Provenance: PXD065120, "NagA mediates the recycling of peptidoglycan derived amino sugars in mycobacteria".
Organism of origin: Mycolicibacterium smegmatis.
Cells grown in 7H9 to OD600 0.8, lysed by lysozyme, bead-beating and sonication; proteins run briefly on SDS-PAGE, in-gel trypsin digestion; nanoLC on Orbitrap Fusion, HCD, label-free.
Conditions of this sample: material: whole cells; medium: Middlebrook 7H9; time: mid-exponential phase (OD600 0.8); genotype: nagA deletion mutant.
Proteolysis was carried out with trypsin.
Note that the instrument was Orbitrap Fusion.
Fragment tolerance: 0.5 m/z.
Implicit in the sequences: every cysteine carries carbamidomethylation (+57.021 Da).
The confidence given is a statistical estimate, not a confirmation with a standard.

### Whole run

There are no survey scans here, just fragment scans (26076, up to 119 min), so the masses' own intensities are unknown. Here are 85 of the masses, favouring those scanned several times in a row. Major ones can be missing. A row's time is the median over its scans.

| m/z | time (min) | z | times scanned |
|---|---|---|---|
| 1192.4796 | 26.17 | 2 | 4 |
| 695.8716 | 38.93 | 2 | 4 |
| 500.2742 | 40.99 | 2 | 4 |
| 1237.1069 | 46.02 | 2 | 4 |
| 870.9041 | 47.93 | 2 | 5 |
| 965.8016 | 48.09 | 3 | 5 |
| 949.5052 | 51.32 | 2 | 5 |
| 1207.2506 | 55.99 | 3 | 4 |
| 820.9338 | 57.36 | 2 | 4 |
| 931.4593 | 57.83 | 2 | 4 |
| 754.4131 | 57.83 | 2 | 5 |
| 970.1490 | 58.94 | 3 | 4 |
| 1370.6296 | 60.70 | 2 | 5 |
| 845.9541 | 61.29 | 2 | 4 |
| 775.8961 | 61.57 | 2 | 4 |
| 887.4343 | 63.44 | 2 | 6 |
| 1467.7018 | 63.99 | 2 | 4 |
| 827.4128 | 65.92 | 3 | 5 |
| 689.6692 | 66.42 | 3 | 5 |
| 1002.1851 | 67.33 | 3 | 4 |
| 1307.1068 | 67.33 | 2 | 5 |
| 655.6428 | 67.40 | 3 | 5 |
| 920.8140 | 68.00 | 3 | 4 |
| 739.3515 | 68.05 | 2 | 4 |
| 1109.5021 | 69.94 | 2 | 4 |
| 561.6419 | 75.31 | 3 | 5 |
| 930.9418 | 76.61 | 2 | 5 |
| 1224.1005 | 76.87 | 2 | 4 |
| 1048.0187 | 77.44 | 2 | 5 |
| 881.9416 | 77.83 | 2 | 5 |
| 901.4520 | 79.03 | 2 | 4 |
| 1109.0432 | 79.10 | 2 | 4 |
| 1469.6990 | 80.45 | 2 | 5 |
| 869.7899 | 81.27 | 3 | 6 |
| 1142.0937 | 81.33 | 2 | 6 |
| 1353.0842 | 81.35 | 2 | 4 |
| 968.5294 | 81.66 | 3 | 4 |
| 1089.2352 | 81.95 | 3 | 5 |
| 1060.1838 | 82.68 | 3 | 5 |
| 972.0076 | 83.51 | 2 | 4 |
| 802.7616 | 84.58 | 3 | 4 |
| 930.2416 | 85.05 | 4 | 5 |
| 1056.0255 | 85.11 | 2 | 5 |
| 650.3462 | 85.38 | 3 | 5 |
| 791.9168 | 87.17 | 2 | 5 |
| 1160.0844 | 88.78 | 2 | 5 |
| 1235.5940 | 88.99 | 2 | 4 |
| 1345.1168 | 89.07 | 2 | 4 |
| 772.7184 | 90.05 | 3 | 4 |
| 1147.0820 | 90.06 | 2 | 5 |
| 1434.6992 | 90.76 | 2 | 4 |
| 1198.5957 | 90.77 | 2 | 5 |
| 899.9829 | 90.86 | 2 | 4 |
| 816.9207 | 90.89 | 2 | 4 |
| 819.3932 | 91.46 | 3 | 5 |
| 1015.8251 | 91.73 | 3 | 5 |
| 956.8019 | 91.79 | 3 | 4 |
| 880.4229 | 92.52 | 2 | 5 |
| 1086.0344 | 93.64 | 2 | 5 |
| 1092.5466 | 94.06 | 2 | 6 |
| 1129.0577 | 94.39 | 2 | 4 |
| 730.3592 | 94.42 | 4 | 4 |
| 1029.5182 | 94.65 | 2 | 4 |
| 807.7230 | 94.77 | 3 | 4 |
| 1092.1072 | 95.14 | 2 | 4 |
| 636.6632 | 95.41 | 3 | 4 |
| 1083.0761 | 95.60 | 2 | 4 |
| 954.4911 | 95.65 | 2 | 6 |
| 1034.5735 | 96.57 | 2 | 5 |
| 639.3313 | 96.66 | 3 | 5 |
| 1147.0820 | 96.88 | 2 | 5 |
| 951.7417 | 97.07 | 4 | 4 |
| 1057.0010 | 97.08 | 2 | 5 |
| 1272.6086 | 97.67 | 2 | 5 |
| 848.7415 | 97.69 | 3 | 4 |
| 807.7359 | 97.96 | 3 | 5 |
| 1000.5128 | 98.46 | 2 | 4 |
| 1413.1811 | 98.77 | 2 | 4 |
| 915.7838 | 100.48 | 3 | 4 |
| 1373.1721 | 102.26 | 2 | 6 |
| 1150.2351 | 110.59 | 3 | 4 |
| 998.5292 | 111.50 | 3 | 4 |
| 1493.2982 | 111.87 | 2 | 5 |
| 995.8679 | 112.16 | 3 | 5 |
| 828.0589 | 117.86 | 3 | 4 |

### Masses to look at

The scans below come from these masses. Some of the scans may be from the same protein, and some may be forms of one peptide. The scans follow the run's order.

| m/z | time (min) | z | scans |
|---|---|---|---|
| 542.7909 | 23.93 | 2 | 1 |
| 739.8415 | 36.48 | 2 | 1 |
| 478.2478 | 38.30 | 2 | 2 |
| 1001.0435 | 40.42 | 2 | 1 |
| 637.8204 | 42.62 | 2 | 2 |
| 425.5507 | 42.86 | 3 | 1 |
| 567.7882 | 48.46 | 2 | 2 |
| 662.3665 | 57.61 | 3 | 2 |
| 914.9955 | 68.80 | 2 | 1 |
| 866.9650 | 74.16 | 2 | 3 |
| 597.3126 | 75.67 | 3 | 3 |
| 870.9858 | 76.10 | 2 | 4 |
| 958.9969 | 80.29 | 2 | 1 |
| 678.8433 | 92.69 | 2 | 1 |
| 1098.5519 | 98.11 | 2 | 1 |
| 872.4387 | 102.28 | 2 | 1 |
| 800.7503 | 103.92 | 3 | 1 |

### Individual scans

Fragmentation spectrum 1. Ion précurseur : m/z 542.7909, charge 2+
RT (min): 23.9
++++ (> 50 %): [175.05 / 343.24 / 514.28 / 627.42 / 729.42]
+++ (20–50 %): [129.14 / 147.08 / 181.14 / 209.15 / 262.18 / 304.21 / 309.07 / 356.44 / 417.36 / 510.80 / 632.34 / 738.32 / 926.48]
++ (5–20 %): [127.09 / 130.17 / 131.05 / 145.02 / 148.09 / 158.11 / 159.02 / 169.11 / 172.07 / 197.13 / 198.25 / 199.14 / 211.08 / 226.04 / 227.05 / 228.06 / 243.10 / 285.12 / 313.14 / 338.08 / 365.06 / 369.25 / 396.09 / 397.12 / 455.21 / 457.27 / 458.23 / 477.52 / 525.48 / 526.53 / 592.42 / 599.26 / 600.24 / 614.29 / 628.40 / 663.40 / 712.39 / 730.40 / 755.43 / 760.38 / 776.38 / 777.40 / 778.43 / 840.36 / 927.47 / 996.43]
Best candidate: ASGNQLGNPVK
Reliability: 0.99
From: Short chain dehydrogenase (MSMEG_3426, A0QXU2)
Ions assigned:
* 129.14 = y1-H2O
* 131.05 = a2
* 147.08 = y1
* 159.02 = b2
* 313.14 = b4-NH3
* 343.24 = y3
* 457.27 = y4
* 458.23 = b5
* 514.28 = y5
* 600.24 = a7
* 627.42 = y6
* 755.43 = y7
* 926.48 = y9
* 927.47 = y9 13C
* 996.43 = y10-NH3

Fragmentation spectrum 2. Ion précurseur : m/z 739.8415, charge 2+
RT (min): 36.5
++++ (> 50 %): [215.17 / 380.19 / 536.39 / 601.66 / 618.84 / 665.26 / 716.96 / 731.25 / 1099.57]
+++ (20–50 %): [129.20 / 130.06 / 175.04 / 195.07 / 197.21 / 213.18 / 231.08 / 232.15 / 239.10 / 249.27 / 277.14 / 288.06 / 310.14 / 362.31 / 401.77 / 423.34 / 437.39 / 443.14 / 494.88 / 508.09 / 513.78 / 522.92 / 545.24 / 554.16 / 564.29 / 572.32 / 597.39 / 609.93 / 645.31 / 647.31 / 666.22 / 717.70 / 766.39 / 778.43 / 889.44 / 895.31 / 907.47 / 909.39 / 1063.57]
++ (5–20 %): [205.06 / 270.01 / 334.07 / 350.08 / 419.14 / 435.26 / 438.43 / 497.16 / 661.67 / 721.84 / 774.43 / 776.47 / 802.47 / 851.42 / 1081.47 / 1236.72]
Best candidate: EIHGDLLEHTEGE
Reliability: 0.99
From: DNA-directed RNA polymerase subunit omega (rpoZ, A0QWT1)
Ions assigned:
* 130.06 = y1-H2O
* 205.06 = y2
* 215.17 = a2
* 334.07 = y3
* 362.31 = b3-H2O
* 380.19 = b3
* 419.14 = b4-H2O
* 435.26 = y4
* 437.39 = b4
* 522.92 = b9++
* 554.16 = y5-H2O
* 572.32 = y5
* 618.84 = y11++
* 647.31 = b6-H2O
* 665.26 = b6
* 666.22 = b6 13C
* 731.25 = parent-H2O++
* 778.43 = b7
* 889.44 = b8-H2O
* 907.47 = b8
* 909.39 = y8-H2O
* 1081.47 = y10-H2O
* 1099.57 = y10
* 1236.72 = y11

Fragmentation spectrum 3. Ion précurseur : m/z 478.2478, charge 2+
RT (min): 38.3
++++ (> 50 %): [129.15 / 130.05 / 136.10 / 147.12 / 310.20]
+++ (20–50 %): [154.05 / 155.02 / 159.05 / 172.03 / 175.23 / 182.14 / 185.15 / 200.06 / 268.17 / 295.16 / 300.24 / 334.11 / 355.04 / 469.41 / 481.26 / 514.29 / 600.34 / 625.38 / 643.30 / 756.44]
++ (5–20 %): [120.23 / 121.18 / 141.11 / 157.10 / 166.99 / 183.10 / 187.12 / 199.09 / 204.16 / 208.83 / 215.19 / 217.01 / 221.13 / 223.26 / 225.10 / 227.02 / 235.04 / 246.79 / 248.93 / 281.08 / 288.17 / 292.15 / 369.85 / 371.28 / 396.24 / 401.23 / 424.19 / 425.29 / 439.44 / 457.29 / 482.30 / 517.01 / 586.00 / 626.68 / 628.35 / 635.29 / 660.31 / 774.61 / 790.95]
Best candidate: QAIEGFYK
Reliability: 0.99
From: Steroid Delta-isomerase (MSMEI_5120, I7GF19)
Ions assigned:
* 120.23 = Imm-F
* 129.15 = y1-H2O
* 136.10 = Imm-Y
* 147.12 = y1
* 172.03 = a2
* 182.14 = b2-H2O
* 200.06 = b2
* 292.15 = y2-H2O
* 295.16 = b3-H2O
* 310.20 = y2
* 424.19 = b4-H2O
* 457.29 = y3
* 469.41 = parent-H2O++
* 481.26 = b5-H2O
* 514.29 = y4
* 628.35 = b6-H2O
* 643.30 = y5
* 756.44 = y6

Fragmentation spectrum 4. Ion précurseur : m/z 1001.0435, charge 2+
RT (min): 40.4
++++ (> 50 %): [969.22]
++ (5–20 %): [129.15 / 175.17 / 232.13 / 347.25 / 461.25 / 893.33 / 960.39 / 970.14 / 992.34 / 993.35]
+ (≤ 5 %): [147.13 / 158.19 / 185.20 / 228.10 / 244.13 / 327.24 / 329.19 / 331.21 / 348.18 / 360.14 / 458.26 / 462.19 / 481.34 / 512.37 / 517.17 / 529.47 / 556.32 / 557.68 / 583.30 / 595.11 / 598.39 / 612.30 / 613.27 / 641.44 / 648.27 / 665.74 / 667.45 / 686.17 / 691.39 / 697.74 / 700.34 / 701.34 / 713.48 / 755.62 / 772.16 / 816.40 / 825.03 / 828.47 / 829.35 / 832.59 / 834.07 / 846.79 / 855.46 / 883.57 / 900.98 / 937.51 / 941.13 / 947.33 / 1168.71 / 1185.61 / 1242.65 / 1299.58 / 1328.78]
Best candidate: VKAQEIM(ox)TELEIAPTRR
Reliability: 0.90
From: Integration host factor (mIHF, A0QWS8)
Ions assigned:
* 175.17 = y1
* 228.10 = b2
* 512.37 = y4-NH3
* 556.32 = b5
* 583.30 = y5-NH3
* 641.44 = a6
* 816.40 = b7
* 937.51 = y8-H2O
* 992.34 = parent-H2O++
* 1168.71 = y10-NH3

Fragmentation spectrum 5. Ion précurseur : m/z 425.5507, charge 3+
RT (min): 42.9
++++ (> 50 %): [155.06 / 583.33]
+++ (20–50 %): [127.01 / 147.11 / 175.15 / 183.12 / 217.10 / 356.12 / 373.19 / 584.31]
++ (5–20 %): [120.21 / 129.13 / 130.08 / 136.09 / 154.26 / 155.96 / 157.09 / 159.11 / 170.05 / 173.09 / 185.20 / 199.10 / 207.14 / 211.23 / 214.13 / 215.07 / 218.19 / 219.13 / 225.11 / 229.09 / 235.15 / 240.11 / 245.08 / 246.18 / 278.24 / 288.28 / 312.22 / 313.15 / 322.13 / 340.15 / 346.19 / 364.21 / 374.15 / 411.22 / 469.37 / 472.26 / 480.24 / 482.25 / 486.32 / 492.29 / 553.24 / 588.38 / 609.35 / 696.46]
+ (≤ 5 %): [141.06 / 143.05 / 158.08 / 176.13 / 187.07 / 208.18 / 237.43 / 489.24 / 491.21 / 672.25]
Best candidate: SHDAAALESFVK
Reliability: 0.99
From: Steroid Delta-isomerase (MSMEI_5120, I7GF19)
Ions assigned:
* 120.21 = Imm-F
* 129.13 = y1-H2O
* 130.08 = y1-NH3
* 147.11 = y1
* 207.14 = b2-H2O
* 225.11 = b2
* 246.18 = y2
* 312.22 = a3
* 322.13 = b3-H2O
* 340.15 = b3
* 411.22 = b4
* 480.24 = y4
* 482.25 = b5
* 553.24 = b6
* 609.35 = y5

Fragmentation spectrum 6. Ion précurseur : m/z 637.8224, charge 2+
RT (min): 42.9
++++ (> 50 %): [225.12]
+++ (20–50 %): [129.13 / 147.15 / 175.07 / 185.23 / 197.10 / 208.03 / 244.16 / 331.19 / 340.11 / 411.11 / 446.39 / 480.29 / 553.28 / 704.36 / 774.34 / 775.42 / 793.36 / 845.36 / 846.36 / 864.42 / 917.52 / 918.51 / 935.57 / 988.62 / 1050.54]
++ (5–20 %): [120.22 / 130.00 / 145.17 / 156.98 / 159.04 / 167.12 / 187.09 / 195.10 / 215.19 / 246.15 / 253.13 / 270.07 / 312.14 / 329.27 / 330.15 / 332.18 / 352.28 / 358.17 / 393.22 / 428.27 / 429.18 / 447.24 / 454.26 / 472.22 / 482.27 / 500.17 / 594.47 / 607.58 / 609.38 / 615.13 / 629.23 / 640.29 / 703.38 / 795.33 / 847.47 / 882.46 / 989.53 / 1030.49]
The same neutral mass as scan 5, in a different charge state and at about the same time. The peaks in common include that scan's b3, b4, b5, b6, y1, y2, y4 and y5.
Best candidate: SHDAAALESFVK
Reliability: 0.99
From: Steroid Delta-isomerase (MSMEI_5120, I7GF19)
Ions assigned:
* 120.22 = Imm-F
* 129.13 = y1-H2O
* 147.15 = y1
* 197.10 = a2
* 225.12 = b2
* 246.15 = y2
* 312.14 = a3
* 340.11 = b3
* 393.22 = y3
* 411.11 = b4
* 454.26 = a5
* 480.29 = y4
* 482.27 = b5
* 553.28 = b6
* 594.47 = y11++
* 609.38 = y5
* 793.36 = y7
* 795.33 = b8
* 864.42 = y8
* 882.46 = b9
* 935.57 = y9
* 1050.54 = y10

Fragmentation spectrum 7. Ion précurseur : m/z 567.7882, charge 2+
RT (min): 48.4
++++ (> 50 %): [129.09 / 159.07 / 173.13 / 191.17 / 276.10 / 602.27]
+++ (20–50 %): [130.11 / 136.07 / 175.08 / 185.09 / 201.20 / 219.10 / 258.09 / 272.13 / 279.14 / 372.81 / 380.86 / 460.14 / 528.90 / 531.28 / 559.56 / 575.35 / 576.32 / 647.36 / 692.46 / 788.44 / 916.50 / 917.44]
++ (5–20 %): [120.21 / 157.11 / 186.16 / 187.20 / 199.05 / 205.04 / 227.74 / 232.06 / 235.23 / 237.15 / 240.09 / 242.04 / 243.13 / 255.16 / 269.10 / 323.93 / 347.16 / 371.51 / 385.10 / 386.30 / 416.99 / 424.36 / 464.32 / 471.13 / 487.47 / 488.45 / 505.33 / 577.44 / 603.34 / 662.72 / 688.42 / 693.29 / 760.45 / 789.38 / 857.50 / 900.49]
Best candidate: AFGAWAATSPR
Reliability: 0.99
From: Succinic semialdehyde dehydrogenase (MSMEG_0582, A0QQ05)
Ions assigned:
* 157.11 = y1-H2O
* 159.07 = Imm-W
* 175.08 = y1
* 191.17 = a2
* 219.10 = b2
* 255.16 = y2-NH3
* 258.09 = b3-H2O
* 272.13 = y2
* 276.10 = b3
* 347.16 = b4
* 460.14 = y4
* 531.28 = y5
* 602.27 = y6
* 603.34 = y6 13C
* 788.44 = y7
* 789.38 = y7 13C
* 916.50 = y9
* 917.44 = y9 13C

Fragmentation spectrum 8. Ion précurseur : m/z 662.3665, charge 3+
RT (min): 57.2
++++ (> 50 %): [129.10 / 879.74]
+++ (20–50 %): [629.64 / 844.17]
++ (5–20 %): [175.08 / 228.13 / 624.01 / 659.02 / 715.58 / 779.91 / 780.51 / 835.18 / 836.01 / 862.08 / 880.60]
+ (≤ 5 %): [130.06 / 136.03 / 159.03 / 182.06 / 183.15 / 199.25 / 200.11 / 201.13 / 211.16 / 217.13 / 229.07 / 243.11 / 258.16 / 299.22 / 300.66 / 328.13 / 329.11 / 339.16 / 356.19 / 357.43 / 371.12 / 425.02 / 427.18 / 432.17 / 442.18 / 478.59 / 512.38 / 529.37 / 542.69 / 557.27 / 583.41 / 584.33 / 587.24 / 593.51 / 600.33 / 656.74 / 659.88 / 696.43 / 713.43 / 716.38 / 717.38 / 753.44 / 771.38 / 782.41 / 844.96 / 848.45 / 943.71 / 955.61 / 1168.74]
Best candidate: VKAQEIMTELEIAPTRR
Reliability: 0.99
From: Integration host factor (mIHF, A0QWS8)
Ions assigned:
* 175.08 = y1
* 200.11 = a2
* 211.16 = b2-NH3
* 228.13 = b2
* 299.22 = b3
* 300.66 = y5++
* 357.43 = y6++
* 478.59 = y8++
* 512.38 = y4-NH3
* 529.37 = y4
* 583.41 = y5-NH3
* 584.33 = y5-NH3 13C
* 593.51 = y10++
* 600.33 = y5
* 629.64 = y16+++
* 659.02 = y11++
* 696.43 = y6-NH3
* 713.43 = y6
* 715.58 = y12++
* 779.91 = y13++
* 835.18 = y14-H2O++
* 844.17 = y14++
* 879.74 = y15++
* 943.71 = y16++
* 955.61 = y8

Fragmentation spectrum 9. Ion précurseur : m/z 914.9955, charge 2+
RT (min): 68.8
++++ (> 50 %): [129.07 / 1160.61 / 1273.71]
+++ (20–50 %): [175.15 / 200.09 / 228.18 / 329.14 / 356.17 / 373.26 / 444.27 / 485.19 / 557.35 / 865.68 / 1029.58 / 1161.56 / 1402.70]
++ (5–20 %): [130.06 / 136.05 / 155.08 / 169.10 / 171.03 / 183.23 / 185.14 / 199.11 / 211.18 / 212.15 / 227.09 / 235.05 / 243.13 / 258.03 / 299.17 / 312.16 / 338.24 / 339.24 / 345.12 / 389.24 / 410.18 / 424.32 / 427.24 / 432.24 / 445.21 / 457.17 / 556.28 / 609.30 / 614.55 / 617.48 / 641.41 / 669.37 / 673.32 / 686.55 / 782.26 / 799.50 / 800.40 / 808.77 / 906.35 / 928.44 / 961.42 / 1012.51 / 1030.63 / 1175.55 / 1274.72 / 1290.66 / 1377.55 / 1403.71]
Compared with scan 8, this peptide measures about 156.10 Da lighter. Recurring here: scan 8's b2, b3 and y1. Shifted by that mass, divided by the ion's charge: scan 8's y4 to 373.26 (y3 here), y5 to 444.27 (y4 here), y6 to 557.35 (y5 here), y8 to 799.50 (y7 here), y16++ to 865.68 (y15++ here).
Best candidate: VKAQEIMTELEIAPTR
Reliability: 0.99
From: Integration host factor (mIHF, A0QWS8)
Ions assigned:
* 175.15 = y1
* 211.18 = b2-NH3
* 228.18 = b2
* 299.17 = b3
* 356.17 = y3-NH3
* 373.26 = y3
* 410.18 = b4-NH3
* 427.24 = b4
* 444.27 = y4
* 556.28 = b5
* 557.35 = y5
* 641.41 = a6
* 669.37 = b6
* 799.50 = y7
* 800.40 = b7
* 865.68 = y15++
* 928.44 = y8
* 1012.51 = b9-H2O or y9-NH3
* 1029.58 = y9
* 1160.61 = y10
* 1161.56 = y10 13C
* 1273.71 = y11
* 1274.72 = y11 13C
* 1402.70 = y12
* 1403.71 = y12 13C

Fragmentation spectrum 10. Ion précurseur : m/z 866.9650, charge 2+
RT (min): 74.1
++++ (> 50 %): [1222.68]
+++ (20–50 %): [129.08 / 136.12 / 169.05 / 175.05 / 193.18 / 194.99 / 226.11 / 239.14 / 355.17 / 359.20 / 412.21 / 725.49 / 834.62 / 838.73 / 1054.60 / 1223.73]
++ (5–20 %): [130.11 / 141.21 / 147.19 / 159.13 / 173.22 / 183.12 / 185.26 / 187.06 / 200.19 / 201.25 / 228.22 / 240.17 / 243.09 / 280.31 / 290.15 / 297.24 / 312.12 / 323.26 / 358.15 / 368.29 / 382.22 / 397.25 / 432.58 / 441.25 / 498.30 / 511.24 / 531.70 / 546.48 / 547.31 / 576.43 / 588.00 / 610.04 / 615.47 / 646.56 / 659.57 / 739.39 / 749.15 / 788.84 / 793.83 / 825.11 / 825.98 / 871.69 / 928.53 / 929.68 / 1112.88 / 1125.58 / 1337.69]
Best candidate: VGPAADPASEIGPLVSPR
Reliability: 0.99
From: Succinic semialdehyde dehydrogenase (MSMEG_0582, A0QQ05)
Ions assigned:
* 129.08 = a2
* 175.05 = y1
* 226.11 = a3
* 297.24 = a4
* 359.20 = y3
* 368.29 = a5
* 441.25 = y4-NH3
* 511.24 = b6
* 725.49 = y7
* 1054.60 = y10
* 1125.58 = y11
* 1222.68 = y12
* 1223.73 = y12 13C
* 1337.69 = y13

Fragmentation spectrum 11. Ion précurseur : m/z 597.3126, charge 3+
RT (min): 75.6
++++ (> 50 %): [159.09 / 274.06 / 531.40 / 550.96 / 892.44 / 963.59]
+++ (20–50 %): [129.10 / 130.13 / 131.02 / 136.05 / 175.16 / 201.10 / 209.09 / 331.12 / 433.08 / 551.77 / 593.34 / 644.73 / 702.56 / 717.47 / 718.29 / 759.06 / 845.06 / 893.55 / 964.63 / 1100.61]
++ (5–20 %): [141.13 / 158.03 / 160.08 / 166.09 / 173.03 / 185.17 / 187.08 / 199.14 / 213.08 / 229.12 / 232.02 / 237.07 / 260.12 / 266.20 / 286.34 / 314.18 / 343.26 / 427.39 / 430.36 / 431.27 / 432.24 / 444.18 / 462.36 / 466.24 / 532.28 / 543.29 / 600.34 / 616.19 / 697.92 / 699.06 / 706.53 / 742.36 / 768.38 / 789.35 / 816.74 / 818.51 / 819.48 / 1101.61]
Best candidate: TGDLGFVHAGELYVVGR
Reliability: 0.99
From: Acyl-CoA synthase (fadD28, Q2M5K3)
Ions assigned:
* 131.02 = a2
* 136.05 = Imm-Y
* 159.09 = b2
* 166.09 = y3++
* 175.16 = y1
* 232.02 = y2
* 274.06 = b3
* 314.18 = y3-NH3
* 331.12 = y3
* 430.36 = y4
* 444.18 = b5
* 550.96 = y10++
* 593.34 = y5
* 600.34 = y11++
* 702.56 = y13++
* 706.53 = y6
* 759.06 = y14++
* 816.74 = y15++
* 845.06 = y16++
* 892.44 = y8
* 893.55 = y8 13C
* 963.59 = y9
* 964.63 = y9 13C
* 1100.61 = y10
* 1101.61 = y10 13C

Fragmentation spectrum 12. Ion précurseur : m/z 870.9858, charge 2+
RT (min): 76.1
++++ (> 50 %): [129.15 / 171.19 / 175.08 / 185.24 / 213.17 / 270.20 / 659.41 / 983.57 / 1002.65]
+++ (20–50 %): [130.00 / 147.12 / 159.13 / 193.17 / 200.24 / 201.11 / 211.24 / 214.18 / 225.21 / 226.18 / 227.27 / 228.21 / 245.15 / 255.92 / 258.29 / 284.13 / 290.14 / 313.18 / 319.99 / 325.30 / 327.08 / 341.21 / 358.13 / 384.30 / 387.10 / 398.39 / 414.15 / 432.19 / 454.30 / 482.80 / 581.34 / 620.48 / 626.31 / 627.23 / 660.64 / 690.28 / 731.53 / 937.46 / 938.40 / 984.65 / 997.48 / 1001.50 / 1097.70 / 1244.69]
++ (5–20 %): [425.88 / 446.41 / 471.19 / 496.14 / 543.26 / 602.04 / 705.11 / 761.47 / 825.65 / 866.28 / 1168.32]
Best candidate: VAVVQFNPQVGVENLK
Reliability: 0.99
From: Carbon-nitrogen hydrolase family protein (MSMEG_2988, A0QWL8)
Ions assigned:
* 129.15 = y1-H2O
* 147.12 = y1
* 171.19 = b2
* 270.20 = b3
* 341.21 = a4
* 626.31 = b6-H2O
* 659.41 = y6
* 983.57 = y9
* 984.65 = y9 13C
* 1097.70 = y10
* 1244.69 = y11

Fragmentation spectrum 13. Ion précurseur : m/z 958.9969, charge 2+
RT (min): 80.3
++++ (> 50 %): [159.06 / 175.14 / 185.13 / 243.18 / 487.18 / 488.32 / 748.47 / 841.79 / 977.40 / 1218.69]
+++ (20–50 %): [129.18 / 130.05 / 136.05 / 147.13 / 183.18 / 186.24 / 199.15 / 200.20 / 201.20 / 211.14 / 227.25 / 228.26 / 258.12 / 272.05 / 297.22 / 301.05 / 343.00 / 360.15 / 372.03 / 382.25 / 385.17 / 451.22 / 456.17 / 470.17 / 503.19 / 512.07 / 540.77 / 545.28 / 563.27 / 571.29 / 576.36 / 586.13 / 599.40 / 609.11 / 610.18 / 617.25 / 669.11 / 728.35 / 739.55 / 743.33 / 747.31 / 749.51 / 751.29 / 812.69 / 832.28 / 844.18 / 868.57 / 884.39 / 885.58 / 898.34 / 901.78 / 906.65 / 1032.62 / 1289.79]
Best candidate: EISGFGIHVTAIEPGSFR
Reliability: 0.90
From: Short chain dehydrogenase (MSMEG_3426, A0QXU2)
Ions assigned:
* 175.14 = y1
* 243.18 = b2
* 563.27 = y5
* 977.40 = y9

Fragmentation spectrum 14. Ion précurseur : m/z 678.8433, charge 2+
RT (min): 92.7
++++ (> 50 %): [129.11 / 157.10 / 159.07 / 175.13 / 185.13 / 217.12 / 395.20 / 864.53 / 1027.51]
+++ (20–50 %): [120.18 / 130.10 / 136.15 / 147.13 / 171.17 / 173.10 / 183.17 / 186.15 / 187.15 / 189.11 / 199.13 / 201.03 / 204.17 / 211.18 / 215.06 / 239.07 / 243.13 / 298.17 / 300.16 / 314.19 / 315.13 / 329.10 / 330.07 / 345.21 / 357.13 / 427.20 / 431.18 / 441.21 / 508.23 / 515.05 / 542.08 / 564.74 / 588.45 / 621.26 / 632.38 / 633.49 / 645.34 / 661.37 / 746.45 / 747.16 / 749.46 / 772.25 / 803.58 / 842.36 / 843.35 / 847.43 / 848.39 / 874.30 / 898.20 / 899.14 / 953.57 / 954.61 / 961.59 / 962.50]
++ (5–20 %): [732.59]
Best candidate: TDLYDQLLGYR
Reliability: 0.99
From: Carbon-nitrogen hydrolase family protein (MSMEG_2988, A0QWL8)
Ions assigned:
* 136.15 = Imm-Y
* 157.10 = y1-H2O
* 175.13 = y1
* 189.11 = a2
* 199.13 = b2-H2O
* 217.12 = b2
* 330.07 = b3
* 395.20 = y3
* 508.23 = y4
* 621.26 = y5
* 749.46 = y6
* 864.53 = y7
* 962.50 = b8
* 1027.51 = y8

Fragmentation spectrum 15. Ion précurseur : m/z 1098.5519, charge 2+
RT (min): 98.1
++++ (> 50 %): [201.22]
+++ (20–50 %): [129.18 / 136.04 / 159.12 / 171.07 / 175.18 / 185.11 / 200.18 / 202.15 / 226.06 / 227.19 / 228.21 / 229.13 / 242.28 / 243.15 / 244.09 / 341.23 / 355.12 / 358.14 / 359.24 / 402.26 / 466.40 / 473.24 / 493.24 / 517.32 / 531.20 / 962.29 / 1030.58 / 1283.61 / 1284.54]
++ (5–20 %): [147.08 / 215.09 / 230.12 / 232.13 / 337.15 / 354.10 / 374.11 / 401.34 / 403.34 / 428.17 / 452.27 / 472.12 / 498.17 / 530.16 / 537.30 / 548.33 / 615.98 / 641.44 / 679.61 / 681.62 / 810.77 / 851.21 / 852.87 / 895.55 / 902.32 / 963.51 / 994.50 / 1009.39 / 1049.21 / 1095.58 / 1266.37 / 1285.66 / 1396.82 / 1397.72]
Best candidate: TGLEQTGILGMTVSEVQGYGR
Reliability: 0.99
From: Nitrogen regulatory protein P-II (MSMEG_2426, A0QV28)
Ions assigned:
* 136.04 = Imm-Y
* 159.12 = b2
* 175.18 = y1
* 215.09 = y2-NH3
* 232.13 = y2
* 244.09 = a3
* 401.34 = b4
* 452.27 = y4
* 548.33 = y10++
* 679.61 = y6
* 895.55 = y8 or b9-H2O
* 994.50 = y9
* 1095.58 = y10
* 1283.61 = y12
* 1284.54 = y12 13C
* 1396.82 = y13
* 1397.72 = y13 13C

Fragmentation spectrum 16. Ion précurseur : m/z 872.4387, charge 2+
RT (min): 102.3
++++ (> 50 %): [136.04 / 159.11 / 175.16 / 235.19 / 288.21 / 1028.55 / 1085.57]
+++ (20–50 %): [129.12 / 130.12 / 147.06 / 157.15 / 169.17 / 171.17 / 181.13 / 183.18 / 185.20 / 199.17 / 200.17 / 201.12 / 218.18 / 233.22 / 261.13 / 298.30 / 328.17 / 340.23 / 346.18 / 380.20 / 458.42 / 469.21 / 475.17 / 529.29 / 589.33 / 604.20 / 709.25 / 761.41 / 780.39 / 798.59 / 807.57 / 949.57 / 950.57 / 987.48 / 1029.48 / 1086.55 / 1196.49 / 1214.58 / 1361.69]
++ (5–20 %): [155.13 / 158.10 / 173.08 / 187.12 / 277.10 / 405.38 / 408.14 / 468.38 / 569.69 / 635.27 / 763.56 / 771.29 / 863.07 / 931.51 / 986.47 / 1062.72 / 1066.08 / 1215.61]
Best candidate: ALPTFEGPGLGDWDLR
Reliability: 0.99
From: Mycothiol-dependent maleylpyruvate isomerase metal-binding domain-containing protein (MSMEI_5527, I7G8I6)
Ions assigned:
* 157.15 = a2 or y1-H2O
* 159.11 = Imm-W
* 175.16 = y1
* 185.20 = b2
* 288.21 = y2
* 589.33 = y4
* 761.41 = y6
* 780.39 = y14++
* 931.51 = y8
* 1028.55 = y9
* 1029.48 = y9 13C
* 1085.57 = y10
* 1086.55 = y10 13C
* 1214.58 = y11
* 1215.61 = y11 13C
* 1361.69 = y12

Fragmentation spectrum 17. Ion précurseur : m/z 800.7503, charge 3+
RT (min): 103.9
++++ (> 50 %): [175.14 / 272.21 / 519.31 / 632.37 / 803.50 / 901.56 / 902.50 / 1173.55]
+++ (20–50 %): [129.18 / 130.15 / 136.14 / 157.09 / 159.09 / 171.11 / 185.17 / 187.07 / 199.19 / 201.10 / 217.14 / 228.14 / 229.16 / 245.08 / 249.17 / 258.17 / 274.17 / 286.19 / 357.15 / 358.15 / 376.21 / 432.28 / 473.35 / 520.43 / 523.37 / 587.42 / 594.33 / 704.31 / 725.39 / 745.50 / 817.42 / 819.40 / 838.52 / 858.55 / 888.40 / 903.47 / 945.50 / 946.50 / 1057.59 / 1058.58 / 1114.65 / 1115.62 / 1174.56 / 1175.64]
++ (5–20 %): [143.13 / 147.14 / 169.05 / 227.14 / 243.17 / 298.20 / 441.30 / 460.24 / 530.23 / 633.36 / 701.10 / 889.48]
Best candidate: RTSDEDLAGLDLGGVVGIISGAER
Reliability: 0.99
From: Acyl-CoA synthase (fadD28, Q2M5K3)
Ions assigned:
* 129.18 = a1
* 157.09 = y1-H2O
* 175.14 = y1
* 258.17 = b2
* 432.28 = y4
* 460.24 = b4
* 473.35 = b9++
* 519.31 = y5
* 520.43 = y5 13C
* 587.42 = b11++
* 632.37 = y6
* 633.36 = y6 13C
* 701.10 = b14++
* 704.31 = b6
* 745.50 = y7
* 817.42 = b7
* 819.40 = b17-H2O++
* 888.40 = b8
* 889.48 = b8 13C
* 901.56 = y9
* 902.50 = y9 13C
* 945.50 = b9
* 946.50 = b9 13C
* 1057.59 = y11
* 1058.58 = b10
* 1114.65 = y12
* 1115.62 = y12 13C
* 1173.55 = b11
* 1174.56 = b11 13C

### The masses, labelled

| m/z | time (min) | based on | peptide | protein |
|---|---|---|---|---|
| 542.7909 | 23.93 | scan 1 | ASGNQLGNPVK | Short chain dehydrogenase (A0QXU2) |
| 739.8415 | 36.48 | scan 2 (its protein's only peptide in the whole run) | EIHGDLLEHTEGE | rpoZ (rests on one peptide) |
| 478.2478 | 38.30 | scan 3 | QAIEGFYK | Steroid Delta-isomerase (I7GF19) |
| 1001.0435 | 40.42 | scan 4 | VKAQEIM(ox)TELEIAPTRR | mIHF |
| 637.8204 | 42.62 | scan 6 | SHDAAALESFVK | Steroid Delta-isomerase (I7GF19) |
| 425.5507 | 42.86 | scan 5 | SHDAAALESFVK | Steroid Delta-isomerase (I7GF19) |
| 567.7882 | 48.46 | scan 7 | AFGAWAATSPR | Succinic semialdehyde dehydrogenase (A0QQ05) |
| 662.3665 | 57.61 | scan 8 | VKAQEIMTELEIAPTRR | mIHF |
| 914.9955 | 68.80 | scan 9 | VKAQEIMTELEIAPTR | mIHF |
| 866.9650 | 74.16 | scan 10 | VGPAADPASEIGPLVSPR | Succinic semialdehyde dehydrogenase (A0QQ05) |
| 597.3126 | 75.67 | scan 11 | TGDLGFVHAGELYVVGR | fadD28 |
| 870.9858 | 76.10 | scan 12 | VAVVQFNPQVGVENLK | Carbon-nitrogen hydrolase family protein (A0QWL8) |
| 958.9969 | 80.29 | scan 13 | EISGFGIHVTAIEPGSFR | Short chain dehydrogenase (A0QXU2) |
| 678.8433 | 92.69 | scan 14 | TDLYDQLLGYR | Carbon-nitrogen hydrolase family protein (A0QWL8) |
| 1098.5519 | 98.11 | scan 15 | TGLEQTGILGMTVSEVQGYGR | Nitrogen regulatory protein P-II (A0QV28) |
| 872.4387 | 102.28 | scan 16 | ALPTFEGPGLGDWDLR | Mycothiol-dependent maleylpyruvate isomerase metal-binding domain-containing protein (I7G8I6) |
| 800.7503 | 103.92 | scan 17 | RTSDEDLAGLDLGGVVGIISGAER | fadD28 |

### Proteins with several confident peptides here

- Scans 1 and 13: 2 peptides of Short chain dehydrogenase (MSMEG_3426, A0QXU2). These scans cover residues 164-181 and 213-223 of its 283 residues.
- Scans 3, 5 and 6: 2 peptides of Steroid Delta-isomerase (MSMEI_5120, I7GF19). These scans cover residues 2-13 and 51-58 of its 124 residues.
- Scans 4, 8 and 9: 2 peptides of Integration host factor (mIHF, A0QWS8). These scans cover residues 70-86 of its 105 residues.
- Scans 7 and 10: 2 peptides of Succinic semialdehyde dehydrogenase (MSMEG_0582, A0QQ05). These scans cover residues 61-71 and 320-337 of its 484 residues.
- Scans 11 and 17: 2 peptides of Acyl-CoA synthase (fadD28, Q2M5K3). These scans cover residues 270-293 and 434-450 of its 569 residues.
- Scans 12 and 14: 2 peptides of Carbon-nitrogen hydrolase family protein (MSMEG_2988, A0QWL8). These scans cover residues 14-29 and 282-292 of its 299 residues.